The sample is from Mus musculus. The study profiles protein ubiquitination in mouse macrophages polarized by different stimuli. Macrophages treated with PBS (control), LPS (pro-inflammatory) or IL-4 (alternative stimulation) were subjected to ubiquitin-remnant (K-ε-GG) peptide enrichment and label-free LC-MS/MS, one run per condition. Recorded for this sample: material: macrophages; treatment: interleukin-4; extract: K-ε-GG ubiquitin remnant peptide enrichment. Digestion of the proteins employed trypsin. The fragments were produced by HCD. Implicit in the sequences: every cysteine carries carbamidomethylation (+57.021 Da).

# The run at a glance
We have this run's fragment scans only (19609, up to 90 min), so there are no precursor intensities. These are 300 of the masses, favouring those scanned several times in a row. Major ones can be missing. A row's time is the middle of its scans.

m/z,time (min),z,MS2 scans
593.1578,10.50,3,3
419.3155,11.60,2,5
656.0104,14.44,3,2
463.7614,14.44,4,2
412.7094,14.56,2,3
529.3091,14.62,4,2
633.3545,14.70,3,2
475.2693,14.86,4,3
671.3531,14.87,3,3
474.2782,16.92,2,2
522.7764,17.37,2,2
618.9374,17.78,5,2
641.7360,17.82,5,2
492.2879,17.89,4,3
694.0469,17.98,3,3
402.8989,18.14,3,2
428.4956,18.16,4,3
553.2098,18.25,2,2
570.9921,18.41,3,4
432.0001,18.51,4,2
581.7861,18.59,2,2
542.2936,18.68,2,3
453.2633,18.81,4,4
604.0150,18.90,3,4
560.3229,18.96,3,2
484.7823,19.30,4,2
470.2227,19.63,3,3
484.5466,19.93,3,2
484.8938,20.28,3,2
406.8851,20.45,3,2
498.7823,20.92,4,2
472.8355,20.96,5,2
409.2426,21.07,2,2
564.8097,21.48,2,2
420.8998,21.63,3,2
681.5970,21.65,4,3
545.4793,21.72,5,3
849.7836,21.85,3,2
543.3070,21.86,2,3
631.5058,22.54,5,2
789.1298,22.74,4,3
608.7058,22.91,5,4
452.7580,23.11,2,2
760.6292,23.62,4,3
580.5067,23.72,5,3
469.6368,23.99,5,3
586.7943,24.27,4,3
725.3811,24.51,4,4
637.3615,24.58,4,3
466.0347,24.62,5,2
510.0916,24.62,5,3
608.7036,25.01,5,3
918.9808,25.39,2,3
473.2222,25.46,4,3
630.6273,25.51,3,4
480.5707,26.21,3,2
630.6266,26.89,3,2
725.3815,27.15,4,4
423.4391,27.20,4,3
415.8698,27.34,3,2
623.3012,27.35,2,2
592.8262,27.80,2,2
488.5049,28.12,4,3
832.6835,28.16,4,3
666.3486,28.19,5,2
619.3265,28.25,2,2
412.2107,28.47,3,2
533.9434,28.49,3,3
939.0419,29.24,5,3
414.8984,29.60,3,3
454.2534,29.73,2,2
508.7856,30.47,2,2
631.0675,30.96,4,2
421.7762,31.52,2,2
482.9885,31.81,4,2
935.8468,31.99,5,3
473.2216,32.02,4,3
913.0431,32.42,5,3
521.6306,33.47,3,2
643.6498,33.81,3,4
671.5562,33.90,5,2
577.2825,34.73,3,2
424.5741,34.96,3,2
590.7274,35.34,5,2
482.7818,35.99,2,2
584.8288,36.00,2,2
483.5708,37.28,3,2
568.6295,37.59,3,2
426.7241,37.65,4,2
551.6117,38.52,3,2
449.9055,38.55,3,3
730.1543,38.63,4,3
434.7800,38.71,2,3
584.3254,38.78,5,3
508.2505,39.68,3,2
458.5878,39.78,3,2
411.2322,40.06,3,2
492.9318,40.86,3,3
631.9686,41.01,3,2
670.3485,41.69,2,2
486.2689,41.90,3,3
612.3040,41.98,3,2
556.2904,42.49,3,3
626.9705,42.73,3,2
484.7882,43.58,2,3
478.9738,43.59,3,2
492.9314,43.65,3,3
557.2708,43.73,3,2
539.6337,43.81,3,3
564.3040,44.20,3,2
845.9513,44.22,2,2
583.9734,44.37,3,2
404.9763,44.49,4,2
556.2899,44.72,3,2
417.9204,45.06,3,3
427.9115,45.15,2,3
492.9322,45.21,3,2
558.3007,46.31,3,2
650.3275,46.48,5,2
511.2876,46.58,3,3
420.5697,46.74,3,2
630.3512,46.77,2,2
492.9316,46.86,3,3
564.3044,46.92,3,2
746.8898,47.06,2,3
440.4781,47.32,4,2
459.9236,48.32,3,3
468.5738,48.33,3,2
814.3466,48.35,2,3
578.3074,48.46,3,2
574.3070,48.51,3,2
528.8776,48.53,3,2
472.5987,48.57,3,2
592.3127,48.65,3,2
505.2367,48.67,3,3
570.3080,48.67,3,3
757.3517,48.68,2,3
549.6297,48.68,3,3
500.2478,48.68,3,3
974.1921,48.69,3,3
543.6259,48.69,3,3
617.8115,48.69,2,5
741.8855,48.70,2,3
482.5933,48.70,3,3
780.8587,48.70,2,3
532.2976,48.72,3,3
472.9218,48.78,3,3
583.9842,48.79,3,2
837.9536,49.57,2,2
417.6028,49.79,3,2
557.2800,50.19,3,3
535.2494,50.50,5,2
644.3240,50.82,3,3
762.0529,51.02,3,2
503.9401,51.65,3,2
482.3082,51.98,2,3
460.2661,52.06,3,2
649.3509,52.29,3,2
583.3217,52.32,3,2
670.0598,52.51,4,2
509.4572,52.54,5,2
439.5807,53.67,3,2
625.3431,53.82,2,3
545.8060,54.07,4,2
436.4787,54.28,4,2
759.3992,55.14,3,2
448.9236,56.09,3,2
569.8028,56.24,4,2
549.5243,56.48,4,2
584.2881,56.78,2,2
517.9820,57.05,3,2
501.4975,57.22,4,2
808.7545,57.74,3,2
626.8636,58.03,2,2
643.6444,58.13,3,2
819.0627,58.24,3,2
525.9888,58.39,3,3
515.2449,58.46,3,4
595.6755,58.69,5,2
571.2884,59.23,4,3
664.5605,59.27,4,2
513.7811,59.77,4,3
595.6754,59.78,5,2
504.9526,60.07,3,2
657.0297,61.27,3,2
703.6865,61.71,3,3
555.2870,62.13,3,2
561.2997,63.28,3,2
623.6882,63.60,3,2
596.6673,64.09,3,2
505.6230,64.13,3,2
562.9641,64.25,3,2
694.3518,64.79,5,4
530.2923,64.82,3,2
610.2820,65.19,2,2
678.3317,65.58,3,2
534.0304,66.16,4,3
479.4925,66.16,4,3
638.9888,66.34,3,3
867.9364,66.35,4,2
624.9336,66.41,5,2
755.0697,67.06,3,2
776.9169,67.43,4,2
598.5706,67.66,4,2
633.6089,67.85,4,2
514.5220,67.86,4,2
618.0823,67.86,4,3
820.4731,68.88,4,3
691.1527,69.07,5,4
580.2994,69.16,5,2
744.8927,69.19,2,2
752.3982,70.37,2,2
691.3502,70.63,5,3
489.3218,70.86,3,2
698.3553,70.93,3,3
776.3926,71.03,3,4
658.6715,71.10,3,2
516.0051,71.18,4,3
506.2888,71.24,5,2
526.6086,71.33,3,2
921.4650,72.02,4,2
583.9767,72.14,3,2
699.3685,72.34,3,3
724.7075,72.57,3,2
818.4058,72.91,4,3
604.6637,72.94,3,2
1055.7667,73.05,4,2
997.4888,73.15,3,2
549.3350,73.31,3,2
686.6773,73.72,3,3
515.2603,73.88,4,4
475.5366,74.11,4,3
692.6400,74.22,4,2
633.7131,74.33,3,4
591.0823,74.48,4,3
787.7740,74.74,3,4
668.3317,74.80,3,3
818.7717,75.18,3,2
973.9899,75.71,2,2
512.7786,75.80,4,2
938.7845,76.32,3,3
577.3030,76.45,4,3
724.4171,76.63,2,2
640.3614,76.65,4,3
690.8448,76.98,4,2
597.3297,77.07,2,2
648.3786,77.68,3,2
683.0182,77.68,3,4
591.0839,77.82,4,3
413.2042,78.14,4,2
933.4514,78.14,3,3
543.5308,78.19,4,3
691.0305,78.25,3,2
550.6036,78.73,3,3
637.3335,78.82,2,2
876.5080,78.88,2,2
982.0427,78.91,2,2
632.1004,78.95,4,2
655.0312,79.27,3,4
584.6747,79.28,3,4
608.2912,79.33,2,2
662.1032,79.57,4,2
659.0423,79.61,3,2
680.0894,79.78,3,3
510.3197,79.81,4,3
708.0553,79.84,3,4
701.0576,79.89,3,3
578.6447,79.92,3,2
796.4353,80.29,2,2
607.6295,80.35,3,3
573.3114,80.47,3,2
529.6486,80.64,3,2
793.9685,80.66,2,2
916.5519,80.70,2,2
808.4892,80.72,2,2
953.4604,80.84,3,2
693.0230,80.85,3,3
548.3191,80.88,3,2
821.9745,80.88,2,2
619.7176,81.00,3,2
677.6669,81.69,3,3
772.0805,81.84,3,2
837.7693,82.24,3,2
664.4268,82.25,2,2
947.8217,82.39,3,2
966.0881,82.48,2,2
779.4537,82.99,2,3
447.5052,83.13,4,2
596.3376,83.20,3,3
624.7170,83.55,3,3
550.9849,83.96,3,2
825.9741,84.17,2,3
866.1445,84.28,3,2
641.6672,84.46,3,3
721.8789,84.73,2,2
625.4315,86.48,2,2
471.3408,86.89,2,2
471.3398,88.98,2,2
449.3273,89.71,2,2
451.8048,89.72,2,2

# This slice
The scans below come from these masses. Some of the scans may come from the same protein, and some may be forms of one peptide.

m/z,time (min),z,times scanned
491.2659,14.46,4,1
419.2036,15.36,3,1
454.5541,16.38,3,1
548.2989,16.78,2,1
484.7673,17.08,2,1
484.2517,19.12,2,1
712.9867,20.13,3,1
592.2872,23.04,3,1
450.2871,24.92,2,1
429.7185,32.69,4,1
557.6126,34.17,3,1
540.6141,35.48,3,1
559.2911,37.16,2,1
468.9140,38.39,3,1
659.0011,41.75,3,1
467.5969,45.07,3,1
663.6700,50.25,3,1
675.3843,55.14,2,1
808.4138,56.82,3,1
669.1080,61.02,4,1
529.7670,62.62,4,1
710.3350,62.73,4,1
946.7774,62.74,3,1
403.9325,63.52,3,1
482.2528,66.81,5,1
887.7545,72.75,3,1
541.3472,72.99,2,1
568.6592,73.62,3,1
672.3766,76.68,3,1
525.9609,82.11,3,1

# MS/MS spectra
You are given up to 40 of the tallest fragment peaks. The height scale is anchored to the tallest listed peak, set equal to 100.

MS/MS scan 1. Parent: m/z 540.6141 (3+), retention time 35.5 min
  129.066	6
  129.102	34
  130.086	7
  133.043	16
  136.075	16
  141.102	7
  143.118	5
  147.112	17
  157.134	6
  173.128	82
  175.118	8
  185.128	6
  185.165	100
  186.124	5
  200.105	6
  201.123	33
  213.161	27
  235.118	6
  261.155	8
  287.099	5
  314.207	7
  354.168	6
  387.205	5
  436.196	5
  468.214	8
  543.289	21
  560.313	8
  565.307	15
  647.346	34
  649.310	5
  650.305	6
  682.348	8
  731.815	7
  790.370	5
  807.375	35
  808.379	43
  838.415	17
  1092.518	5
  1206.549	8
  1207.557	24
Putative peptide: VITVDGNICSGK(+114.04)NK isolated at M+1
Confidence: confident
Next best: none found
Protein: NADH dehydrogenase [ubiquinone] 1 alpha subcomplex subunit 10, mitochondrial (Ndufa10, Q99LC3)
Fragment matches:
129.102: y1-H2O
130.086: y1-NH3
133.043: imm. C(cam)
147.112: y1
173.128: internal TV-CO
185.165: a2
201.123: internal TV
213.161: b2
261.155: y2
287.099: internal DGN
314.207: b3
543.289: y4-NH3
560.313: y4
647.346: y5
807.375: y6
808.379: y6 isotope
1206.549: y10
1207.557: y10 isotope

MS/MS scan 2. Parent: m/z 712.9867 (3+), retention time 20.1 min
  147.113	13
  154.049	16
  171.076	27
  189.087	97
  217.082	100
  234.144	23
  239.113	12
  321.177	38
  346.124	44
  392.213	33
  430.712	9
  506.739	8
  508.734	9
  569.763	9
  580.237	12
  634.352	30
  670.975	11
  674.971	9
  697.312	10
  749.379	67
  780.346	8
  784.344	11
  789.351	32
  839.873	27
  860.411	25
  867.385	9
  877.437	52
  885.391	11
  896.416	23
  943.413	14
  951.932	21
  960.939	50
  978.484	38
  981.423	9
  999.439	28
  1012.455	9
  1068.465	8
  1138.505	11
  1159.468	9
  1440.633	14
Putative peptide: SEELTHSTNCTQDK(+114.04)ASSK
Confidence: confident
Next best: none found
Protein: C3a anaphylatoxin chemotactic receptor (C3ar1, O09047)
Fragment matches:
147.113: y1
189.087: a2
217.082: b2
234.144: y2
239.113: internal TH
321.177: y3
346.124: b3
392.213: y4
430.712: y7-NH3++
569.763: y9++
580.237: b10++
634.352: y5
697.312: b6
749.379: y6
780.346: y13-H2O++
784.344: b7
789.351: y13++
839.873: y14++
860.411: y7-NH3
867.385: b8-H2O
877.437: y7
885.391: b8
896.416: y15++
951.932: y16-H2O++
960.939: y16++
978.484: y8
981.423: b9-H2O
999.439: b9
1138.505: y9
1159.468: b10
1440.633: y12

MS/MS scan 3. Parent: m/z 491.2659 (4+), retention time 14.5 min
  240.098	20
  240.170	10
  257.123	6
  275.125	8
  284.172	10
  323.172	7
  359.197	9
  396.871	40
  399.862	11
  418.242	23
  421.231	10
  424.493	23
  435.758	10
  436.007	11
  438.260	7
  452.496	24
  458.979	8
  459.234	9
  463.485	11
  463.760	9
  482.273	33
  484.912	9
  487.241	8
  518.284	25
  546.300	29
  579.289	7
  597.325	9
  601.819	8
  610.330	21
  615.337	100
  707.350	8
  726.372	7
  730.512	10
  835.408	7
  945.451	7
Putative peptide: KKPPQQQQQQQPPHHK
Confidence: confident
Next best: none found
Protein: Ankyrin repeat domain-containing protein 17 (Ankrd17, Q99NH0)
Fragment matches:
240.170: b2-NH3
257.123: internal QQ
275.125: internal HH
284.172: y2
323.172: internal PPQ
418.242: b7++
421.231: y3
482.273: b8++
518.284: y4
546.300: b9++
579.289: internal PPQQQ
601.819: b10-NH3++
610.330: b10++
615.337: y5
707.350: internal PPQQQQ
726.372: y6-NH3

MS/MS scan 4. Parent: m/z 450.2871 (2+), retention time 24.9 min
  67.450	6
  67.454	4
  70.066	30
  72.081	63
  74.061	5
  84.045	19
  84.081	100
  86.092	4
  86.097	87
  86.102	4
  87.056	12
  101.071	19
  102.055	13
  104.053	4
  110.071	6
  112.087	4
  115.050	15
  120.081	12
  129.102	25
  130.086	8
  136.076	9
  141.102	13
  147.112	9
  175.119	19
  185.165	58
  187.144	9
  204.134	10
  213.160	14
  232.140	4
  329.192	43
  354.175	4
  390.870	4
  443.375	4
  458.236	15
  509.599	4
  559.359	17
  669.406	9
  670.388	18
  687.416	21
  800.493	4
Putative peptide: VLQK(+114.04)LGK
Confidence: confident
Next best: none found
Protein: Myc box-dependent-interacting protein 1 (Bin1, O08539) (or a close relative)
Fragment matches:
72.081: imm. V
84.045: imm. Q-NH3
84.081: imm. K-NH3
86.097: imm. L/I
101.071: imm. Q
129.102: y1-H2O
130.086: y1-NH3
147.112: y1
185.165: a2
204.134: y2
213.160: b2
559.359: y4
670.388: y5-NH3
687.416: y5
800.493: y6

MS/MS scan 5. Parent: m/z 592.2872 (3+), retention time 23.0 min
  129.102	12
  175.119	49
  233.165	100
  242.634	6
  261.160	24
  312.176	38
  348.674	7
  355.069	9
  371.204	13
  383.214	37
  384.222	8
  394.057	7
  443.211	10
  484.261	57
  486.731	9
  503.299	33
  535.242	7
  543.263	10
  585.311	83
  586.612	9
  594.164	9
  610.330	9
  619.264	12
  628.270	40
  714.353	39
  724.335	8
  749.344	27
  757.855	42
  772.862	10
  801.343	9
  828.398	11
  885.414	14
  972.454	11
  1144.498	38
Putative peptide: FLK(+114.04)QGDSGNETTAHR
Confidence: confident
Next best: none found
Protein: CKLF-like MARVEL transmembrane domain-containing protein 3 (Cmtm3, Q99LJ5)
Fragment matches:
175.119: y1
233.165: a2
242.634: y4++
261.160: b2
312.176: y2
348.674: y6-H2O++
371.204: internal K(+114.04)Q
383.214: y3
443.211: y8++
484.261: y4
486.731: y9++
503.299: b3
535.242: y10-H2O++
543.263: y14+++
585.311: y5
586.612: parent-NH3+++
628.270: y12-NH3++
714.353: y6
749.344: y13-NH3++
757.855: y13++
828.398: y7
885.414: y8
972.454: y9
1144.498: y11

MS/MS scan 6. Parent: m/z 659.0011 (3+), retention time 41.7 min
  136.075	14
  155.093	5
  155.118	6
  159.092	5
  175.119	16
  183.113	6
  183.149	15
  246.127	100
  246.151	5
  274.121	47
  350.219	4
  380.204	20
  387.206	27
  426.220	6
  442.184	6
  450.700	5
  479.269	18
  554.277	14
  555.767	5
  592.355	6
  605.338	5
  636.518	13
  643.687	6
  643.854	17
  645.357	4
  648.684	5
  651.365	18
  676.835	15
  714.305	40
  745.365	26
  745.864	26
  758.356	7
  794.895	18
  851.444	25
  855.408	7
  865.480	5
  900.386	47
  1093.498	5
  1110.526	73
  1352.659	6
Putative peptide: CLIVHK(+114.04)PIWCQNHR
Confidence: confident
Next best: none found
Protein: C3a anaphylatoxin chemotactic receptor (C3ar1, O09047)
Fragment matches:
159.092: imm. W
175.119: y1
246.127: a2
274.121: b2
350.219: internal IVH
380.204: internal HK(+114.04)
387.206: b3
426.220: y3
442.184: y6-NH3++
450.700: y6++
479.269: internal VHK(+114.04)
554.277: y4
555.767: y8++
592.355: internal IVHK(+114.04)
676.835: y9++
714.305: y5
745.365: y10++
745.864: y10++ isotope
794.895: y11++
851.444: y12++
865.480: b6
900.386: y6
1093.498: y8-NH3
1110.526: y8
1352.659: y9

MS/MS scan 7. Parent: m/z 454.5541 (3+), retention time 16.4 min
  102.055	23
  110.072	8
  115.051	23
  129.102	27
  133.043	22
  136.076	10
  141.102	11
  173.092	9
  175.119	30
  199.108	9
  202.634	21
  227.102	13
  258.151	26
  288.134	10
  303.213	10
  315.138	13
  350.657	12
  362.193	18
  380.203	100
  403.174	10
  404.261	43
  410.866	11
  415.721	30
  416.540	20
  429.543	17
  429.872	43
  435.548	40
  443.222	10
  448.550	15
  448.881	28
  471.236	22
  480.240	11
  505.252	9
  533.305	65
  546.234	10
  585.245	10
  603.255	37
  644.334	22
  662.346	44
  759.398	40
Putative peptide: CK(+114.04)EAPEETKR
Confidence: confident
Next best: none found
Protein: Dedicator of cytokinesis protein 10 (Dock10, Q8BZN6)
Fragment matches:
102.055: imm. E
133.043: a1
175.119: y1
199.108: internal PE-CO
202.634: y3++
227.102: internal PE
258.151: y4-H2O++
303.213: y2
350.657: b5++
380.203: y6++
403.174: b2
404.261: y3
415.721: y7++
443.222: internal K(+114.04)EA
448.550: parent-H2O+++
448.881: parent-NH3+++
471.236: y8-H2O++
480.240: y8++
533.305: y4
585.245: b4-H2O
603.255: b4
644.334: y5-H2O
662.346: y5
759.398: y6

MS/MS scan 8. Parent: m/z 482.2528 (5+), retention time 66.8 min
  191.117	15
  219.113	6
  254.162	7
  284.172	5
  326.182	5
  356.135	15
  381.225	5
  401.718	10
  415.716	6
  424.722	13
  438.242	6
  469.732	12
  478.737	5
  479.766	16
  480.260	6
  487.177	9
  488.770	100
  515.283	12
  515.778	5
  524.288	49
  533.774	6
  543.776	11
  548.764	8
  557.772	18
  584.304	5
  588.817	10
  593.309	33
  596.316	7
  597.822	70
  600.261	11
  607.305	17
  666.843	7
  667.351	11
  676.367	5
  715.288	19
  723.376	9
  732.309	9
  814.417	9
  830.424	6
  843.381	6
Putative peptide: HW(+31.99)MLDKLTGVFAPRPSTGPHK
Confidence: fairly confident
Next best: none found
Protein: Small ribosomal subunit protein eS4 (Rps4x, P62702)
Fragment matches:
191.117: y3++
219.113: internal FA
254.162: internal PR
284.172: y2
326.182: y9+++
356.135: b2
381.225: y3
438.242: y4
469.732: b7-H2O++
478.737: b7++
479.766: y9-H2O++
480.260: y9-NH3++
487.177: b3
488.770: y9++
515.283: y10-H2O++
515.778: y10-NH3++
524.288: y10++
548.764: b9-H2O++
557.772: b9++
588.817: y11-H2O++
596.316: internal PRPSTG
597.822: y11++
600.261: b4
607.305: b10++
667.351: y13-NH3++
715.288: b5
723.376: y7
843.381: b6

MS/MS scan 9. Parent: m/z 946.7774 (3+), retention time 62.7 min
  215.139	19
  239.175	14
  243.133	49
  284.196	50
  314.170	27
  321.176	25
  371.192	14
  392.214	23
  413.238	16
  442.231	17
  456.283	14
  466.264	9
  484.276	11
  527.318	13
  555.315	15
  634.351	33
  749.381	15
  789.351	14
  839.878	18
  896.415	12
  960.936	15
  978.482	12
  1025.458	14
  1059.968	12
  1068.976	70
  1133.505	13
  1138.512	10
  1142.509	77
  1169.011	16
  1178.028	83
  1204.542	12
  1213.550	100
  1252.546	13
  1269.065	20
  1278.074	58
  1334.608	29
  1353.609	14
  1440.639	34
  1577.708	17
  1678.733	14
Against scan 2, this peptide measures about 701.37 Da heavier. Shared peaks include scan 2's y6, y8, y9, y12, y13++, y14++, y15++ and y16++.
Putative peptide: GILEAAFSEELTHSTNCTQDK(+114.04)ASSK
Confidence: confident
Next best: none found
Protein: C3a anaphylatoxin chemotactic receptor (C3ar1, O09047)
Fragment matches:
215.139: internal LT
243.133: internal LE
284.196: b3
314.170: internal LEA
321.176: y3
392.214: y4
413.238: b4
456.283: a5
466.264: b5-H2O
484.276: b5
527.318: a6
555.315: b6
634.351: y5
749.381: y6
789.351: y13++
839.878: y14++
896.415: y15++
960.936: y16++
978.482: y8
1025.458: y17++
1059.968: y18-H2O++
1068.976: y18++
1133.505: y19-H2O++
1138.512: y9
1142.509: y19++
1169.011: y20-H2O++
1178.028: y20++
1204.542: y21-H2O++
1213.550: y21++
1252.546: y10
1269.065: y22-H2O++
1278.074: y22++
1334.608: y23++
1353.609: y11
1440.639: y12
1577.708: y13
1678.733: y14

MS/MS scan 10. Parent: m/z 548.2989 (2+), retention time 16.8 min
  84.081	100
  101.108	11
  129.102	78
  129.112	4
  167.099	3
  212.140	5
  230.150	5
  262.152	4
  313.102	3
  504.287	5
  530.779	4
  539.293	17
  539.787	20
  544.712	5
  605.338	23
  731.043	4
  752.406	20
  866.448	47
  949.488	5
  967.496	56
Putative peptide: KTNFTK(+114.04)SR
Confidence: confident
Next best: none found
Protein: C3a anaphylatoxin chemotactic receptor (C3ar1, O09047)
Fragment matches:
84.081: imm. K-NH3
101.108: a1
129.112: imm. R
212.140: b2-H2O
230.150: b2
262.152: y2
504.287: y3
539.293: parent-H2O++
539.787: parent-NH3++
605.338: y4
752.406: y5
866.448: y6
949.488: y7-H2O
967.496: y7

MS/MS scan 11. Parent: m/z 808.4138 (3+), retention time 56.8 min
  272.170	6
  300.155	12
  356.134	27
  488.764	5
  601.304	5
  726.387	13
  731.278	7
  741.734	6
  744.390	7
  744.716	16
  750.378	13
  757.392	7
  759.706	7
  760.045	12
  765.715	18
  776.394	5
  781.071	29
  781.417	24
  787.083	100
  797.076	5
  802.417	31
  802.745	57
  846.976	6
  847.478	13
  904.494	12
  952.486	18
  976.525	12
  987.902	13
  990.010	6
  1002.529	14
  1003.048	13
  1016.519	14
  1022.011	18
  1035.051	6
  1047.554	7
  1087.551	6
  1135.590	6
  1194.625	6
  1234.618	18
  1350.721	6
Putative peptide: HW(+31.99)M(+15.99)LDKLTGVFAPRPSTGPHK
Confidence: tentative
Next best: none found
Protein: Small ribosomal subunit protein eS4 (Rps4x, P62702), if the peptide is right
Fragment matches:
356.134: b2
488.764: y9++
726.387: y14++
731.278: b5
846.976: y16++
904.494: y17++
976.525: y9
1022.011: b18++
1047.554: y10
1194.625: y11
1350.721: y13

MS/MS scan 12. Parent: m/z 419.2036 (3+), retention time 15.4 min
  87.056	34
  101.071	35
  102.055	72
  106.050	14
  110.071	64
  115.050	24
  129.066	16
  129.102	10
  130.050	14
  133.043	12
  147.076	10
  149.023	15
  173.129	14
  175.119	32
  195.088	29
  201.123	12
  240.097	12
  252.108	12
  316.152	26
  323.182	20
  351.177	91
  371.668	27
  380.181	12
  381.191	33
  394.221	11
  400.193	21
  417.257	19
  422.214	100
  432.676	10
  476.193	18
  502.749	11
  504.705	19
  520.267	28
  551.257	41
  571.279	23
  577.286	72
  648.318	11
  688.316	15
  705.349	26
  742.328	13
Putative peptide: HGGVAEQCK(+114.04)R
Confidence: confident
Next best: none found
Protein: Dedicator of cytokinesis protein 10 (Dock10, Q8BZN6)
Fragment matches:
87.056: internal GG-CO
101.071: imm. Q
102.055: imm. E
110.071: imm. H
115.050: internal GG
133.043: imm. C(cam)
175.119: y1
195.088: b2
252.108: b3
323.182: a4
351.177: b4
394.221: a5
417.257: y2
422.214: b5
502.749: y7++
551.257: b6
577.286: y3
688.316: y4-NH3
705.349: y4

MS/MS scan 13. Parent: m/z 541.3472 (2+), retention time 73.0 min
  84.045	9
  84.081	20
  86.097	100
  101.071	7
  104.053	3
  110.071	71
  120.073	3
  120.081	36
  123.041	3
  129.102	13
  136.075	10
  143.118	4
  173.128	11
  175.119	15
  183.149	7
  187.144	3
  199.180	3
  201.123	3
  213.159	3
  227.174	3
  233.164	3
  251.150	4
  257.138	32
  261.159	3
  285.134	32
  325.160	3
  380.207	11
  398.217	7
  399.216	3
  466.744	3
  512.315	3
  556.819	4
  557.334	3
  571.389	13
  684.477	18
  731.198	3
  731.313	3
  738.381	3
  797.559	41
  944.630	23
Putative peptide: HFLIGILLR
Confidence: confident
Next best: none found
Protein: Dedicator of cytokinesis protein 10 (Dock10, Q8BZN6)
Fragment matches:
86.097: imm. L/I
110.071: imm. H
120.081: imm. F
175.119: y1
199.180: internal LI-CO
227.174: internal LI
233.164: internal FL-CO
257.138: a2
261.159: internal FL
285.134: b2
380.207: b3-H2O
398.217: b3
571.389: y5
684.477: y6
797.559: y7
944.630: y8

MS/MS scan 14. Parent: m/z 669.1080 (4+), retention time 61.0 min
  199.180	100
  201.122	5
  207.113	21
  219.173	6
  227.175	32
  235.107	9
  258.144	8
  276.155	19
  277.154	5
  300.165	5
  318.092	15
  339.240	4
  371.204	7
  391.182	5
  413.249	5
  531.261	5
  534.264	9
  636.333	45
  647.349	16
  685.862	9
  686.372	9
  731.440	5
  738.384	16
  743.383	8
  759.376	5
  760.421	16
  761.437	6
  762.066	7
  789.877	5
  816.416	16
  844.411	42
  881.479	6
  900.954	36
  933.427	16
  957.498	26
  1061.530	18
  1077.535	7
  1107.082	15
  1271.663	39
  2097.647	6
Putative peptide: LIYAGK(+114.04)ILSDDVPIKEYHIDEK
Confidence: confident
Next best: none found
Protein: UV excision repair protein RAD23 homolog A (Rad23a, P54726)
Fragment matches:
199.180: a2
201.122: internal LS
207.113: internal YA-CO
227.175: b2
235.107: internal YA
258.144: y2-H2O
276.155: y2
277.154: internal IY
300.165: internal GK(+114.04)
318.092: internal SDD
339.240: internal PIK
371.204: internal AGK(+114.04)
391.182: y3
413.249: internal GK(+114.04)I
531.261: y8++
534.264: y13+++
636.333: y10++
685.862: y11++
738.384: y18+++
743.383: y12++
762.066: y19+++
816.416: y20+++
844.411: y14++
900.954: y15++
933.427: y7
957.498: y16++
1061.530: y8
1107.082: y18++
1271.663: y10

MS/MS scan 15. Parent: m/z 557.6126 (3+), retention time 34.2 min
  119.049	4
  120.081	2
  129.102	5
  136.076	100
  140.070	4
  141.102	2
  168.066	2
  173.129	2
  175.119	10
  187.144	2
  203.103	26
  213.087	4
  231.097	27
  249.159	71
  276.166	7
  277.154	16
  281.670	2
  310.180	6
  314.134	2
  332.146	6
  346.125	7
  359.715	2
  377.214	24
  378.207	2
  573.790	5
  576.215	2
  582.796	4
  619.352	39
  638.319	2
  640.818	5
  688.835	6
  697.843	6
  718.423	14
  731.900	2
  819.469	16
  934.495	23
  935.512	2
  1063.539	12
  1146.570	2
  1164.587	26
Putative peptide: YLTETEDTVK(+114.04)TTR
Confidence: confident
Next best: none found
Protein: Dedicator of cytokinesis protein 10 (Dock10, Q8BZN6)
Fragment matches:
136.076: imm. Y
175.119: y1
203.103: internal TT
213.087: internal TE-H2O
231.097: internal TE
249.159: a2
276.166: y2
277.154: b2
310.180: y4++
314.134: internal TET-H2O
332.146: internal TET
346.125: internal TED
359.715: y5++
377.214: y3
378.207: b3
573.790: y9-H2O++
582.796: y9++
619.352: y4
638.319: y10-H2O++
688.835: y11-H2O++
697.843: y11++
718.423: y5
819.469: y6
934.495: y7
1063.539: y8
1146.570: y9-H2O
1164.587: y9

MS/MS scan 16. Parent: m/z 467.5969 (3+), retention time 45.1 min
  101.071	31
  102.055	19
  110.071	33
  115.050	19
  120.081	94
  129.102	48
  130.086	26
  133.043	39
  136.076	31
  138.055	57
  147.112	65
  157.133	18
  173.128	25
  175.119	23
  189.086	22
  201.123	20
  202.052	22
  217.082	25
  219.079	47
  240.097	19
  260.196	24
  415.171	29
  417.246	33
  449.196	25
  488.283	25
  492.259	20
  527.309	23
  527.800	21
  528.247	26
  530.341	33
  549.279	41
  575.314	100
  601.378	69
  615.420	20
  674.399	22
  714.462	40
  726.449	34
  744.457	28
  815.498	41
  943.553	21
Putative peptide: ISEQQAEK(+114.04)ILK
Confidence: confident
Next best: none found
Protein: Mitochondrial adenyl nucleotide antiporter SLC25A25 (Slc25a25, A2ASZ8)
Fragment matches:
101.071: imm. Q
102.055: imm. E
129.102: y1-H2O
130.086: y1-NH3
147.112: y1
173.128: a2
201.123: b2
260.196: y2
527.309: y8-H2O++
527.800: y8-NH3++
615.420: y4
726.449: y5-H2O
744.457: y5
815.498: y6
943.553: y7

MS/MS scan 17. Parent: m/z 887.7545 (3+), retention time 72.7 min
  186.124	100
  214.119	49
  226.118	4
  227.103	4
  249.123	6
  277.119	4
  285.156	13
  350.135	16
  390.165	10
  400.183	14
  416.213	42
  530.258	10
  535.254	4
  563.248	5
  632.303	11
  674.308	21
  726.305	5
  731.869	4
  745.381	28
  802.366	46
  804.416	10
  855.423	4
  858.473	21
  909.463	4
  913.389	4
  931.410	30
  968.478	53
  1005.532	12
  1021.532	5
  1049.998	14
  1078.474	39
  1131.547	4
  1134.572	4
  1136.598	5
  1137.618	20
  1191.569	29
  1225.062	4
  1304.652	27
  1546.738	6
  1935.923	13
Putative peptide: NVADYYPEYK(+114.04)LLFEGAGSNPGDK
Confidence: confident
Next best: none found
Protein: V-type proton ATPase subunit d 1 (Atp6v0d1, P51863)
Fragment matches:
186.124: a2
214.119: b2
227.103: internal PE
249.123: internal FE-CO
277.119: internal FE
285.156: b3
350.135: internal ADY
390.165: internal YPE
400.183: b4
416.213: y4
530.258: y5
535.254: a5
563.248: b5
632.303: internal PEYK(+114.04)
674.308: y7
726.305: b6
802.366: y9
855.423: y15++
858.473: internal PEYK(+114.04)LL
913.389: y10-H2O
931.410: y10
968.478: y17++
1049.998: y18++
1078.474: y11
1131.547: y19++
1191.569: y12
1304.652: y13
1935.923: y17

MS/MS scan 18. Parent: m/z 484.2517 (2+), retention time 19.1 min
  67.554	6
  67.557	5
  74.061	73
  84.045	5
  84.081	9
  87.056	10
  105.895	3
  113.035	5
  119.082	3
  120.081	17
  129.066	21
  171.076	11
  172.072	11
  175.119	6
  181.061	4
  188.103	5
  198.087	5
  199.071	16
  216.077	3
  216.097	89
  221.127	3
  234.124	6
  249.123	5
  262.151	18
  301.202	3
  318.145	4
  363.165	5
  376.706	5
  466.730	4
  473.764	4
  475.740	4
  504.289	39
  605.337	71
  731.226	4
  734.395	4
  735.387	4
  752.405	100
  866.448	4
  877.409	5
Compared with scan 10, this peptide measures about 128.09 Da lighter. The peaks in common include scan 10's y2, y3, y4, y5 and y6.
Putative peptide: TNFTK(+114.04)SR
Confidence: confident
Next best: none found
Protein: C3a anaphylatoxin chemotactic receptor (C3ar1, O09047)
Fragment matches:
74.061: a1
87.056: imm. N
120.081: imm. F
175.119: y1
188.103: a2
198.087: b2-H2O
199.071: b2-NH3
216.097: b2
221.127: internal FT-CO
249.123: internal FT
262.151: y2
363.165: b3
376.706: y5++
475.740: parent-NH3++
504.289: y3
605.337: y4
734.395: y5-H2O
752.405: y5
866.448: y6

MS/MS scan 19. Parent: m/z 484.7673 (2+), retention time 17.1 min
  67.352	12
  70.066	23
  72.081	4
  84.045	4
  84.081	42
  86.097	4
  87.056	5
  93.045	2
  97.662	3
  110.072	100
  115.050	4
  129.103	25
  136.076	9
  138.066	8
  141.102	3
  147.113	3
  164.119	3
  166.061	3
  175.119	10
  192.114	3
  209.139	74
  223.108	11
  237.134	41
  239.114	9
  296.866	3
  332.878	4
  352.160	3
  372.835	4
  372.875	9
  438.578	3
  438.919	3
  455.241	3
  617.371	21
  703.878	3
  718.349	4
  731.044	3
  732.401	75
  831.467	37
Putative peptide: HVDSK(+114.04)LR
Confidence: confident
Next best: none found
Protein: Cullin-4A (Cul4a, Q3TCH7)
Fragment matches:
72.081: imm. V
86.097: imm. L/I
110.072: imm. H
175.119: y1
209.139: a2
237.134: b2
352.160: b3
617.371: y4
732.401: y5
831.467: y6

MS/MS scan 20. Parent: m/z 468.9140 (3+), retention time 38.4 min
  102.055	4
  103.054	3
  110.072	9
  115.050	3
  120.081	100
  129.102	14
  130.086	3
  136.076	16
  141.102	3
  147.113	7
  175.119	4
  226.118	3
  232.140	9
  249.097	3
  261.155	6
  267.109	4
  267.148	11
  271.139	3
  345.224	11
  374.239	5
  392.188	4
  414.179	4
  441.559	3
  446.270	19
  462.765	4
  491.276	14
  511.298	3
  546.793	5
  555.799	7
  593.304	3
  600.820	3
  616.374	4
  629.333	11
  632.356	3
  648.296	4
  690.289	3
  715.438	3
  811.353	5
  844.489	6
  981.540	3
Putative peptide: FFEHEVK(+114.04)LNK
Confidence: confident
Next best: none found
Protein: V-type proton ATPase subunit d 1 (Atp6v0d1, P51863)
Fragment matches:
102.055: imm. E
110.072: imm. H
120.081: imm. F
129.102: y1-H2O
130.086: y1-NH3
147.113: y1
249.097: internal EH-H2O
261.155: y2
267.109: internal EH
267.148: a2
374.239: y3
414.179: internal FEH
491.276: y7++
546.793: y8-H2O++
555.799: y8++
616.374: y4
629.333: y9++
690.289: b5
715.438: y5
844.489: y6
981.540: y7

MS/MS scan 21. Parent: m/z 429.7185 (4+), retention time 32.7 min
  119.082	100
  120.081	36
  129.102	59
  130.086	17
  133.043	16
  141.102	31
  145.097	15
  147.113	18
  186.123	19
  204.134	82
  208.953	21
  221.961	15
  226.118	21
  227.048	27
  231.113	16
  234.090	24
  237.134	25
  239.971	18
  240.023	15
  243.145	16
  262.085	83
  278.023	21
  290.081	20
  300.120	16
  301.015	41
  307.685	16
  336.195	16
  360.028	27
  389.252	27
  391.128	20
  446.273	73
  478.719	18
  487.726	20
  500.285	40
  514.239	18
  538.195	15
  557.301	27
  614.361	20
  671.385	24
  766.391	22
Putative peptide: TCEFIVHSAPQK(+114.04)GK
Confidence: confident
Next best: none found
Protein: Vacuolar protein sorting-associated protein 26C (Vps26c, O35075)
Fragment matches:
120.081: imm. F
129.102: y1-H2O
130.086: y1-NH3
133.043: imm. C(cam)
147.113: y1
186.123: y2-H2O
204.134: y2
226.118: internal PQ
234.090: a2
237.134: internal VH
262.085: b2
290.081: internal CE
336.195: y5++
391.128: b3
446.273: y3
478.719: b8-H2O++
487.726: b8++
514.239: b9-H2O++
538.195: b4
557.301: y4-NH3
671.385: y5

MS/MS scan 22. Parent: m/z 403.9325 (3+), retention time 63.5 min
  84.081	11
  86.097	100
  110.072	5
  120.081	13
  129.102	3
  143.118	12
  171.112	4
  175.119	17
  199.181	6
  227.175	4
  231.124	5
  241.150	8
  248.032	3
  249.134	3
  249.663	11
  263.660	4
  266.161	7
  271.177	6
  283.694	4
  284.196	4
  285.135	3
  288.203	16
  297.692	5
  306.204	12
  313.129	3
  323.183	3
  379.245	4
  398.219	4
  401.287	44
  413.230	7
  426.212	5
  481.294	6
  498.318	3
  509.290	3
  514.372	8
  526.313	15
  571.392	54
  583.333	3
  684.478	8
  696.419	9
Against scan 13, the neutral mass is about 128.10 Da heavier. The peaks in common include scan 13's y1, y5 and y6. Shifted by that mass: that scan's b2 to 413.230 (b3 here), b3 to 526.313 (b4 here).
Putative peptide: KHFLIGILLR
Confidence: confident
Next best: none found
Protein: Dedicator of cytokinesis protein 10 (Dock10, Q8BZN6)
Fragment matches:
84.081: imm. K-NH3
86.097: imm. L/I
110.072: imm. H
120.081: imm. F
143.118: internal IG-CO
171.112: internal IG
175.119: y1
199.181: internal LI-CO
227.175: internal LI
249.134: b2-NH3
263.660: b4++
266.161: b2
271.177: y2-NH3
284.196: internal LIG
285.135: internal HF
288.203: y2
398.219: internal HFL
401.287: y3
413.230: b3
498.318: a4
509.290: b4-NH3
514.372: y4
526.313: b4
571.392: y5
684.478: y6
696.419: b6

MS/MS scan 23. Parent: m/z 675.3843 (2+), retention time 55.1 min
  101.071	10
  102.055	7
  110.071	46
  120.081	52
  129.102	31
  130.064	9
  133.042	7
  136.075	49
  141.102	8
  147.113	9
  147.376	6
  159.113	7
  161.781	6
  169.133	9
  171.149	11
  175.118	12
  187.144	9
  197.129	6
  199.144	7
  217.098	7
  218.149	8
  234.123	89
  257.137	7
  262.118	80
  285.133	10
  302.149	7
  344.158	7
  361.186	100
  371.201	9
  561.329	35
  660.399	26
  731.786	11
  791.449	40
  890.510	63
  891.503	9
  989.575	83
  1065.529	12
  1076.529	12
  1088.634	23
Putative peptide: NFVVVMVTK(+114.04)AK
Confidence: confident
Next best: none found
Protein: UV excision repair protein RAD23 homolog A (Rad23a, P54726)
Fragment matches:
120.081: imm. F
129.102: y1-H2O
147.113: y1
171.149: internal VV-CO
199.144: internal VV
218.149: y2
234.123: a2
262.118: b2
344.158: b3-NH3
361.186: b3
561.329: y4
660.399: y5
791.449: y6
890.510: y7
989.575: y8
1088.634: y9

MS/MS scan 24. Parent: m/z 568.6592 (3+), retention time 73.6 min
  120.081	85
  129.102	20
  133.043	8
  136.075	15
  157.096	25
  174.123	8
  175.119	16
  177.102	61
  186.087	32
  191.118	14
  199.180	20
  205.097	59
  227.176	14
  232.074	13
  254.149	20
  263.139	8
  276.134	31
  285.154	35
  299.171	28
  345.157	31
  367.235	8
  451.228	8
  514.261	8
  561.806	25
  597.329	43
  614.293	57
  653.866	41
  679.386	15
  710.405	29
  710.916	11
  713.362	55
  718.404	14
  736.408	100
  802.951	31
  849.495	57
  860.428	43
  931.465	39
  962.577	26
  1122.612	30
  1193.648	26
Putative peptide: VGQLLACLIGTQFRK
Confidence: confident
Next best: none found
Protein: Myeloperoxidase (Mpo, P11247)
Fragment matches:
120.081: imm. F
129.102: a2
133.043: imm. C(cam)
157.096: b2
186.087: internal GQ
199.180: internal LL-CO
227.176: internal LL
232.074: internal AC
276.134: internal QF
285.154: b3
299.171: internal GQL
345.157: internal LAC
561.806: y9++
597.329: y10++
653.866: y11++
679.386: y5
710.405: y12++
718.404: y6-H2O
736.408: y6
802.951: y14++
849.495: y7
962.577: y8
1122.612: y9
1193.648: y10

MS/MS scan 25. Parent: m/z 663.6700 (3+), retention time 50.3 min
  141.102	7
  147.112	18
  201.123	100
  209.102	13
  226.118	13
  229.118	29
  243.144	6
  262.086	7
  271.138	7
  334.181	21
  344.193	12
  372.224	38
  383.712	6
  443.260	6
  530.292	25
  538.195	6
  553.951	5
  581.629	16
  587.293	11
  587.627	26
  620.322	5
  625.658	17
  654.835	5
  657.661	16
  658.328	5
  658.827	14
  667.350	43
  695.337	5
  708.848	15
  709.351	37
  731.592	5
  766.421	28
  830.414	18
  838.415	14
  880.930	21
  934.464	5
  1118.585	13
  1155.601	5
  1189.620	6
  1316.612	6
Putative peptide: DLTK(+114.04)TCEFIVHSAPQK isolated at M+1
Confidence: confident
Next best: none found
Protein: Vacuolar protein sorting-associated protein 26C (Vps26c, O35075)
Fragment matches:
147.112: y1
201.123: a2
226.118: internal PQ
229.118: b2
262.086: internal TC
334.181: y6++
344.193: internal TK(+114.04)
372.224: y3
383.712: y7++
443.260: y4
530.292: y5
538.195: internal TCEF
587.293: y14+++
587.627: y14+++ isotope
657.661: parent-NH3+++
658.328: y11++
658.827: y11++ isotope
667.350: y6
708.848: y12++
709.351: y12++ isotope
766.421: y7
1155.601: y10

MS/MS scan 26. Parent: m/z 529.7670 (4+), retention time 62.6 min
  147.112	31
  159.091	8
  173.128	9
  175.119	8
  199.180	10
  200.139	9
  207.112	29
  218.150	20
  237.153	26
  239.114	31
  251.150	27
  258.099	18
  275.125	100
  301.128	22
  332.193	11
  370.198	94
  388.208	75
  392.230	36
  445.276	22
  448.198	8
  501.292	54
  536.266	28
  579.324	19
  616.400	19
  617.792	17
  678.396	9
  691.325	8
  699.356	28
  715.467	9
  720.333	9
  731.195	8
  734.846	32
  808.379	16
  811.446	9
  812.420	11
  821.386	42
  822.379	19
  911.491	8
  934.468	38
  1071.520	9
Putative peptide: HHLLFSFYHITCDINAK
Confidence: confident
Next best: none found
Protein: Dedicator of cytokinesis protein 10 (Dock10, Q8BZN6)
Fragment matches:
147.112: y1
200.139: y2-H2O
218.150: y2
251.150: b4++
275.125: b2
301.128: internal YH
332.193: y3
370.198: b3-H2O
388.208: b3
445.276: y4
448.198: internal FYH
501.292: b4
536.266: y9++
617.792: y10++
691.325: y11++
720.333: y6
734.846: y12++
808.379: y13++
821.386: y7
934.468: y8
1071.520: y9

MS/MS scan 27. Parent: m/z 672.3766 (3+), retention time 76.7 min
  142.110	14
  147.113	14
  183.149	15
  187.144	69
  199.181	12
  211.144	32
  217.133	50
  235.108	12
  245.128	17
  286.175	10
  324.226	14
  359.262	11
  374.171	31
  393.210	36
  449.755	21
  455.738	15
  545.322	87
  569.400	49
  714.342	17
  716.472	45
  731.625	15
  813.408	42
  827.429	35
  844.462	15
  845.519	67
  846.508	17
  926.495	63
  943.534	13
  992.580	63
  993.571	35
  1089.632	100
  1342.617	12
Putative peptide: IPSGK(+114.04)TEVPFEFPLLVK
Confidence: confident
Next best: none found
Protein: Vacuolar protein sorting-associated protein 26C (Vps26c, O35075)
Fragment matches:
147.113: y1
183.149: a2
211.144: b2
217.133: internal PF-CO
245.128: internal PF
324.226: internal PLL
359.262: y3
374.171: internal PFE
545.322: y9++
569.400: y5
714.342: internal PSGK(+114.04)TE
716.472: y6
827.429: b7
845.519: y7
926.495: b8
992.580: y8
1089.632: y9

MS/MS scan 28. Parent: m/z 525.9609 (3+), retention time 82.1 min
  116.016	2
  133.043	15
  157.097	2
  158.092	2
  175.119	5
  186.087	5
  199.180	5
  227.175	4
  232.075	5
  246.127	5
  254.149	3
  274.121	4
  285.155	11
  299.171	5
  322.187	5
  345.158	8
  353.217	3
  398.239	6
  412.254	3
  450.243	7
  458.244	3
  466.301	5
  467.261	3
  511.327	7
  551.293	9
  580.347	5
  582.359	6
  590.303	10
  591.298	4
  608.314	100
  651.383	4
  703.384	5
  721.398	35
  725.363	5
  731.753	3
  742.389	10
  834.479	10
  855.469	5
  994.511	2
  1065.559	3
Relative to scan 24, the neutral mass is about 128.09 Da lighter. The peaks in common include scan 24's b2 and b3. Shifted by that mass: that scan's y5 to 551.293 (y4 here), y6 to 608.314 (y5 here), y7 to 721.398 (y6 here), y8 to 834.479 (y7 here), y9 to 994.511 (y8 here).
Putative peptide: VGQLLACLIGTQFR
Confidence: confident
Next best: none found
Protein: Myeloperoxidase (Mpo, P11247)
Fragment matches:
133.043: imm. C(cam)
157.097: b2
158.092: y1-NH3
175.119: y1
186.087: internal GQ
199.180: internal LL-CO
227.175: internal LL
232.075: internal AC
246.127: internal CL-CO
274.121: internal CL
285.155: b3
299.171: internal GQL
322.187: y2
345.158: internal LAC
398.239: b4
412.254: internal GQLL
450.243: y3
458.244: internal LLAC
511.327: b5
551.293: y4
582.359: b6
590.303: y5-H2O
608.314: y5
703.384: y6-H2O
721.398: y6
725.363: b7-NH3
742.389: b7
834.479: y7
855.469: b8
994.511: y8

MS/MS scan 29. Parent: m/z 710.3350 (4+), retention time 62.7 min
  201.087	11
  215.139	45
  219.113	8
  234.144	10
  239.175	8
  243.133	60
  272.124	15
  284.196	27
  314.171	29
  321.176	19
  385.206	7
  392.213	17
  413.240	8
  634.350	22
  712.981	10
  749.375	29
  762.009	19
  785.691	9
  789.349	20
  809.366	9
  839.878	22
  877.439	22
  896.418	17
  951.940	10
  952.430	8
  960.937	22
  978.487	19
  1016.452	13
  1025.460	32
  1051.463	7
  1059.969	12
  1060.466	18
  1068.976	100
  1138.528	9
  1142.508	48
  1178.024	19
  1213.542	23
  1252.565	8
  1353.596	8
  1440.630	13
The same neutral mass as scan 9, in a different charge state and at about the same time. Shared peaks include that scan's y14++, y15++, y16++, y17++, y18++, y19++, y20++ and y21++.
Putative peptide: GILEAAFSEELTHSTNCTQDK(+114.04)ASSK
Confidence: confident
Next best: none found
Protein: C3a anaphylatoxin chemotactic receptor (C3ar1, O09047)
Fragment matches:
201.087: internal EA
215.139: internal LT
219.113: internal AF
234.144: y2
243.133: internal LE
272.124: internal EAA
284.196: b3
314.171: internal LEA
321.176: y3
385.206: internal LEAA
392.213: y4
413.240: b4
634.350: y5
712.981: y18+++
749.375: y6
762.009: y19+++
785.691: y20+++
789.349: y13++
809.366: y21+++
839.878: y14++
877.439: y7
896.418: y15++
951.940: y16-H2O++
952.430: y16-NH3++
960.937: y16++
978.487: y8
1016.452: y17-H2O++
1025.460: y17++
1059.969: y18-H2O++
1060.466: y18-NH3++
1068.976: y18++
1138.528: y9
1142.508: y19++
1178.024: y20++
1213.542: y21++
1252.565: y10
1353.596: y11
1440.630: y12

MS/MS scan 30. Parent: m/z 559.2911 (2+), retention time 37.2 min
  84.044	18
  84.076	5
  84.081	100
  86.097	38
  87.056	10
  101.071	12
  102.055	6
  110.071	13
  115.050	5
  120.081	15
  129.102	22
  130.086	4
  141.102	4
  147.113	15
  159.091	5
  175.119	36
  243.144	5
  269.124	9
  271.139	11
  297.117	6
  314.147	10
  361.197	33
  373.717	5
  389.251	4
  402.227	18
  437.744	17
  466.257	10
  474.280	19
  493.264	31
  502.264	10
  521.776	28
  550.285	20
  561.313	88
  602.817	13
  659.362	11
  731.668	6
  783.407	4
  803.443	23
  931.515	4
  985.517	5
Putative peptide: EGGAK(+114.04)SLWR
Confidence: confident
Next best: none found
Protein: Mitochondrial adenyl nucleotide antiporter SLC25A25 (Slc25a25, A2ASZ8)
Fragment matches:
84.044: imm. E-H2O
86.097: imm. L/I
87.056: internal GG-CO
102.055: a1
115.050: internal GG
159.091: imm. W
175.119: y1
297.117: b4-H2O
361.197: y2
402.227: y5++
437.744: y6++
466.257: y7++
474.280: y3
550.285: parent-H2O++
561.313: y4
803.443: y5
931.515: y7

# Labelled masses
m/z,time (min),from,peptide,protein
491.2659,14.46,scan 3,KKPPQQQQQQQPPHHK,Ankrd17
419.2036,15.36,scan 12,HGGVAEQCK(+114.04)R,Dock10
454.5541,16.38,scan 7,CK(+114.04)EAPEETKR,Dock10
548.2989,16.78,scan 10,KTNFTK(+114.04)SR,C3ar1
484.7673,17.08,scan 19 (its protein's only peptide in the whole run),HVDSK(+114.04)LR,Cul4a (rests on one peptide)
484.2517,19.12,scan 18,TNFTK(+114.04)SR,C3ar1
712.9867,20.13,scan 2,SEELTHSTNCTQDK(+114.04)ASSK,C3ar1
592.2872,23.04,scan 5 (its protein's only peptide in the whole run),FLK(+114.04)QGDSGNETTAHR,Cmtm3 (rests on one peptide)
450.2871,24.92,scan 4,VLQK(+114.04)LGK,Bin1 (or a close relative)
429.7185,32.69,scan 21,TCEFIVHSAPQK(+114.04)GK,Vps26c
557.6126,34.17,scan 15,YLTETEDTVK(+114.04)TTR,Dock10
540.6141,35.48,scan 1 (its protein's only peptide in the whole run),VITVDGNICSGK(+114.04)NK isolated at M+1,Ndufa10 (rests on one peptide)
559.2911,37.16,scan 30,EGGAK(+114.04)SLWR,Slc25a25
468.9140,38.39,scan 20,FFEHEVK(+114.04)LNK,Atp6v0d1
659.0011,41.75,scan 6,CLIVHK(+114.04)PIWCQNHR,C3ar1
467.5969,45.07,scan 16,ISEQQAEK(+114.04)ILK,Slc25a25
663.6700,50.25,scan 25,DLTK(+114.04)TCEFIVHSAPQK isolated at M+1,Vps26c
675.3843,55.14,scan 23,NFVVVMVTK(+114.04)AK,Rad23a
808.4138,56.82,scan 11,HW(+31.99)M(+15.99)LDKLTGVFAPRPSTGPHK (only a guess),"Rps4x, if the peptide is right"
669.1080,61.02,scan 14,LIYAGK(+114.04)ILSDDVPIKEYHIDEK,Rad23a
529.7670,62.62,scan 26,HHLLFSFYHITCDINAK,Dock10
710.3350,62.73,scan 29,GILEAAFSEELTHSTNCTQDK(+114.04)ASSK,C3ar1
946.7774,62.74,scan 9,GILEAAFSEELTHSTNCTQDK(+114.04)ASSK,C3ar1
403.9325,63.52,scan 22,KHFLIGILLR,Dock10
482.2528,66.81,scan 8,HW(+31.99)MLDKLTGVFAPRPSTGPHK,Rps4x
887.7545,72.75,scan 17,NVADYYPEYK(+114.04)LLFEGAGSNPGDK,Atp6v0d1
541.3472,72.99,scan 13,HFLIGILLR,Dock10
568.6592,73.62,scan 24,VGQLLACLIGTQFRK,Mpo
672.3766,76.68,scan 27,IPSGK(+114.04)TEVPFEFPLLVK,Vps26c
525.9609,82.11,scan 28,VGQLLACLIGTQFR,Mpo

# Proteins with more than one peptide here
- Scans 2, 6, 9, 10, 18 and 29: 5 peptides of C3a anaphylatoxin chemotactic receptor (C3ar1, O09047). These scans cover residues 121-134, 358-365 and 445-469 of its 477 residues.
- Scans 7, 12, 13, 15, 22 and 26: 6 peptides of Dedicator of cytokinesis protein 10 (Dock10, Q8BZN6). These scans cover residues 340-352, 758-774, 1042-1051, 1150-1159 and 1990-1999 of its 2187 residues.
- Scans 14 and 23: 2 peptides of UV excision repair protein RAD23 homolog A (Rad23a, P54726). These scans cover residues 48-80 of its 363 residues.
- Scans 16 and 30: 2 peptides of Mitochondrial adenyl nucleotide antiporter SLC25A25 (Slc25a25, A2ASZ8). These scans cover residues 114-124 and 236-244 of its 469 residues.
- Scans 17 and 20: 2 peptides of V-type proton ATPase subunit d 1 (Atp6v0d1, P51863). These scans cover residues 266-288 and 294-303 of its 351 residues.
- Scans 21, 25 and 27: 3 peptides of Vacuolar protein sorting-associated protein 26C (Vps26c, O35075). These scans cover residues 84-100 and 132-149 of its 297 residues.
- Scans 24 and 28: 2 peptides of Myeloperoxidase (Mpo, P11247). These scans cover residues 631-645 of its 718 residues.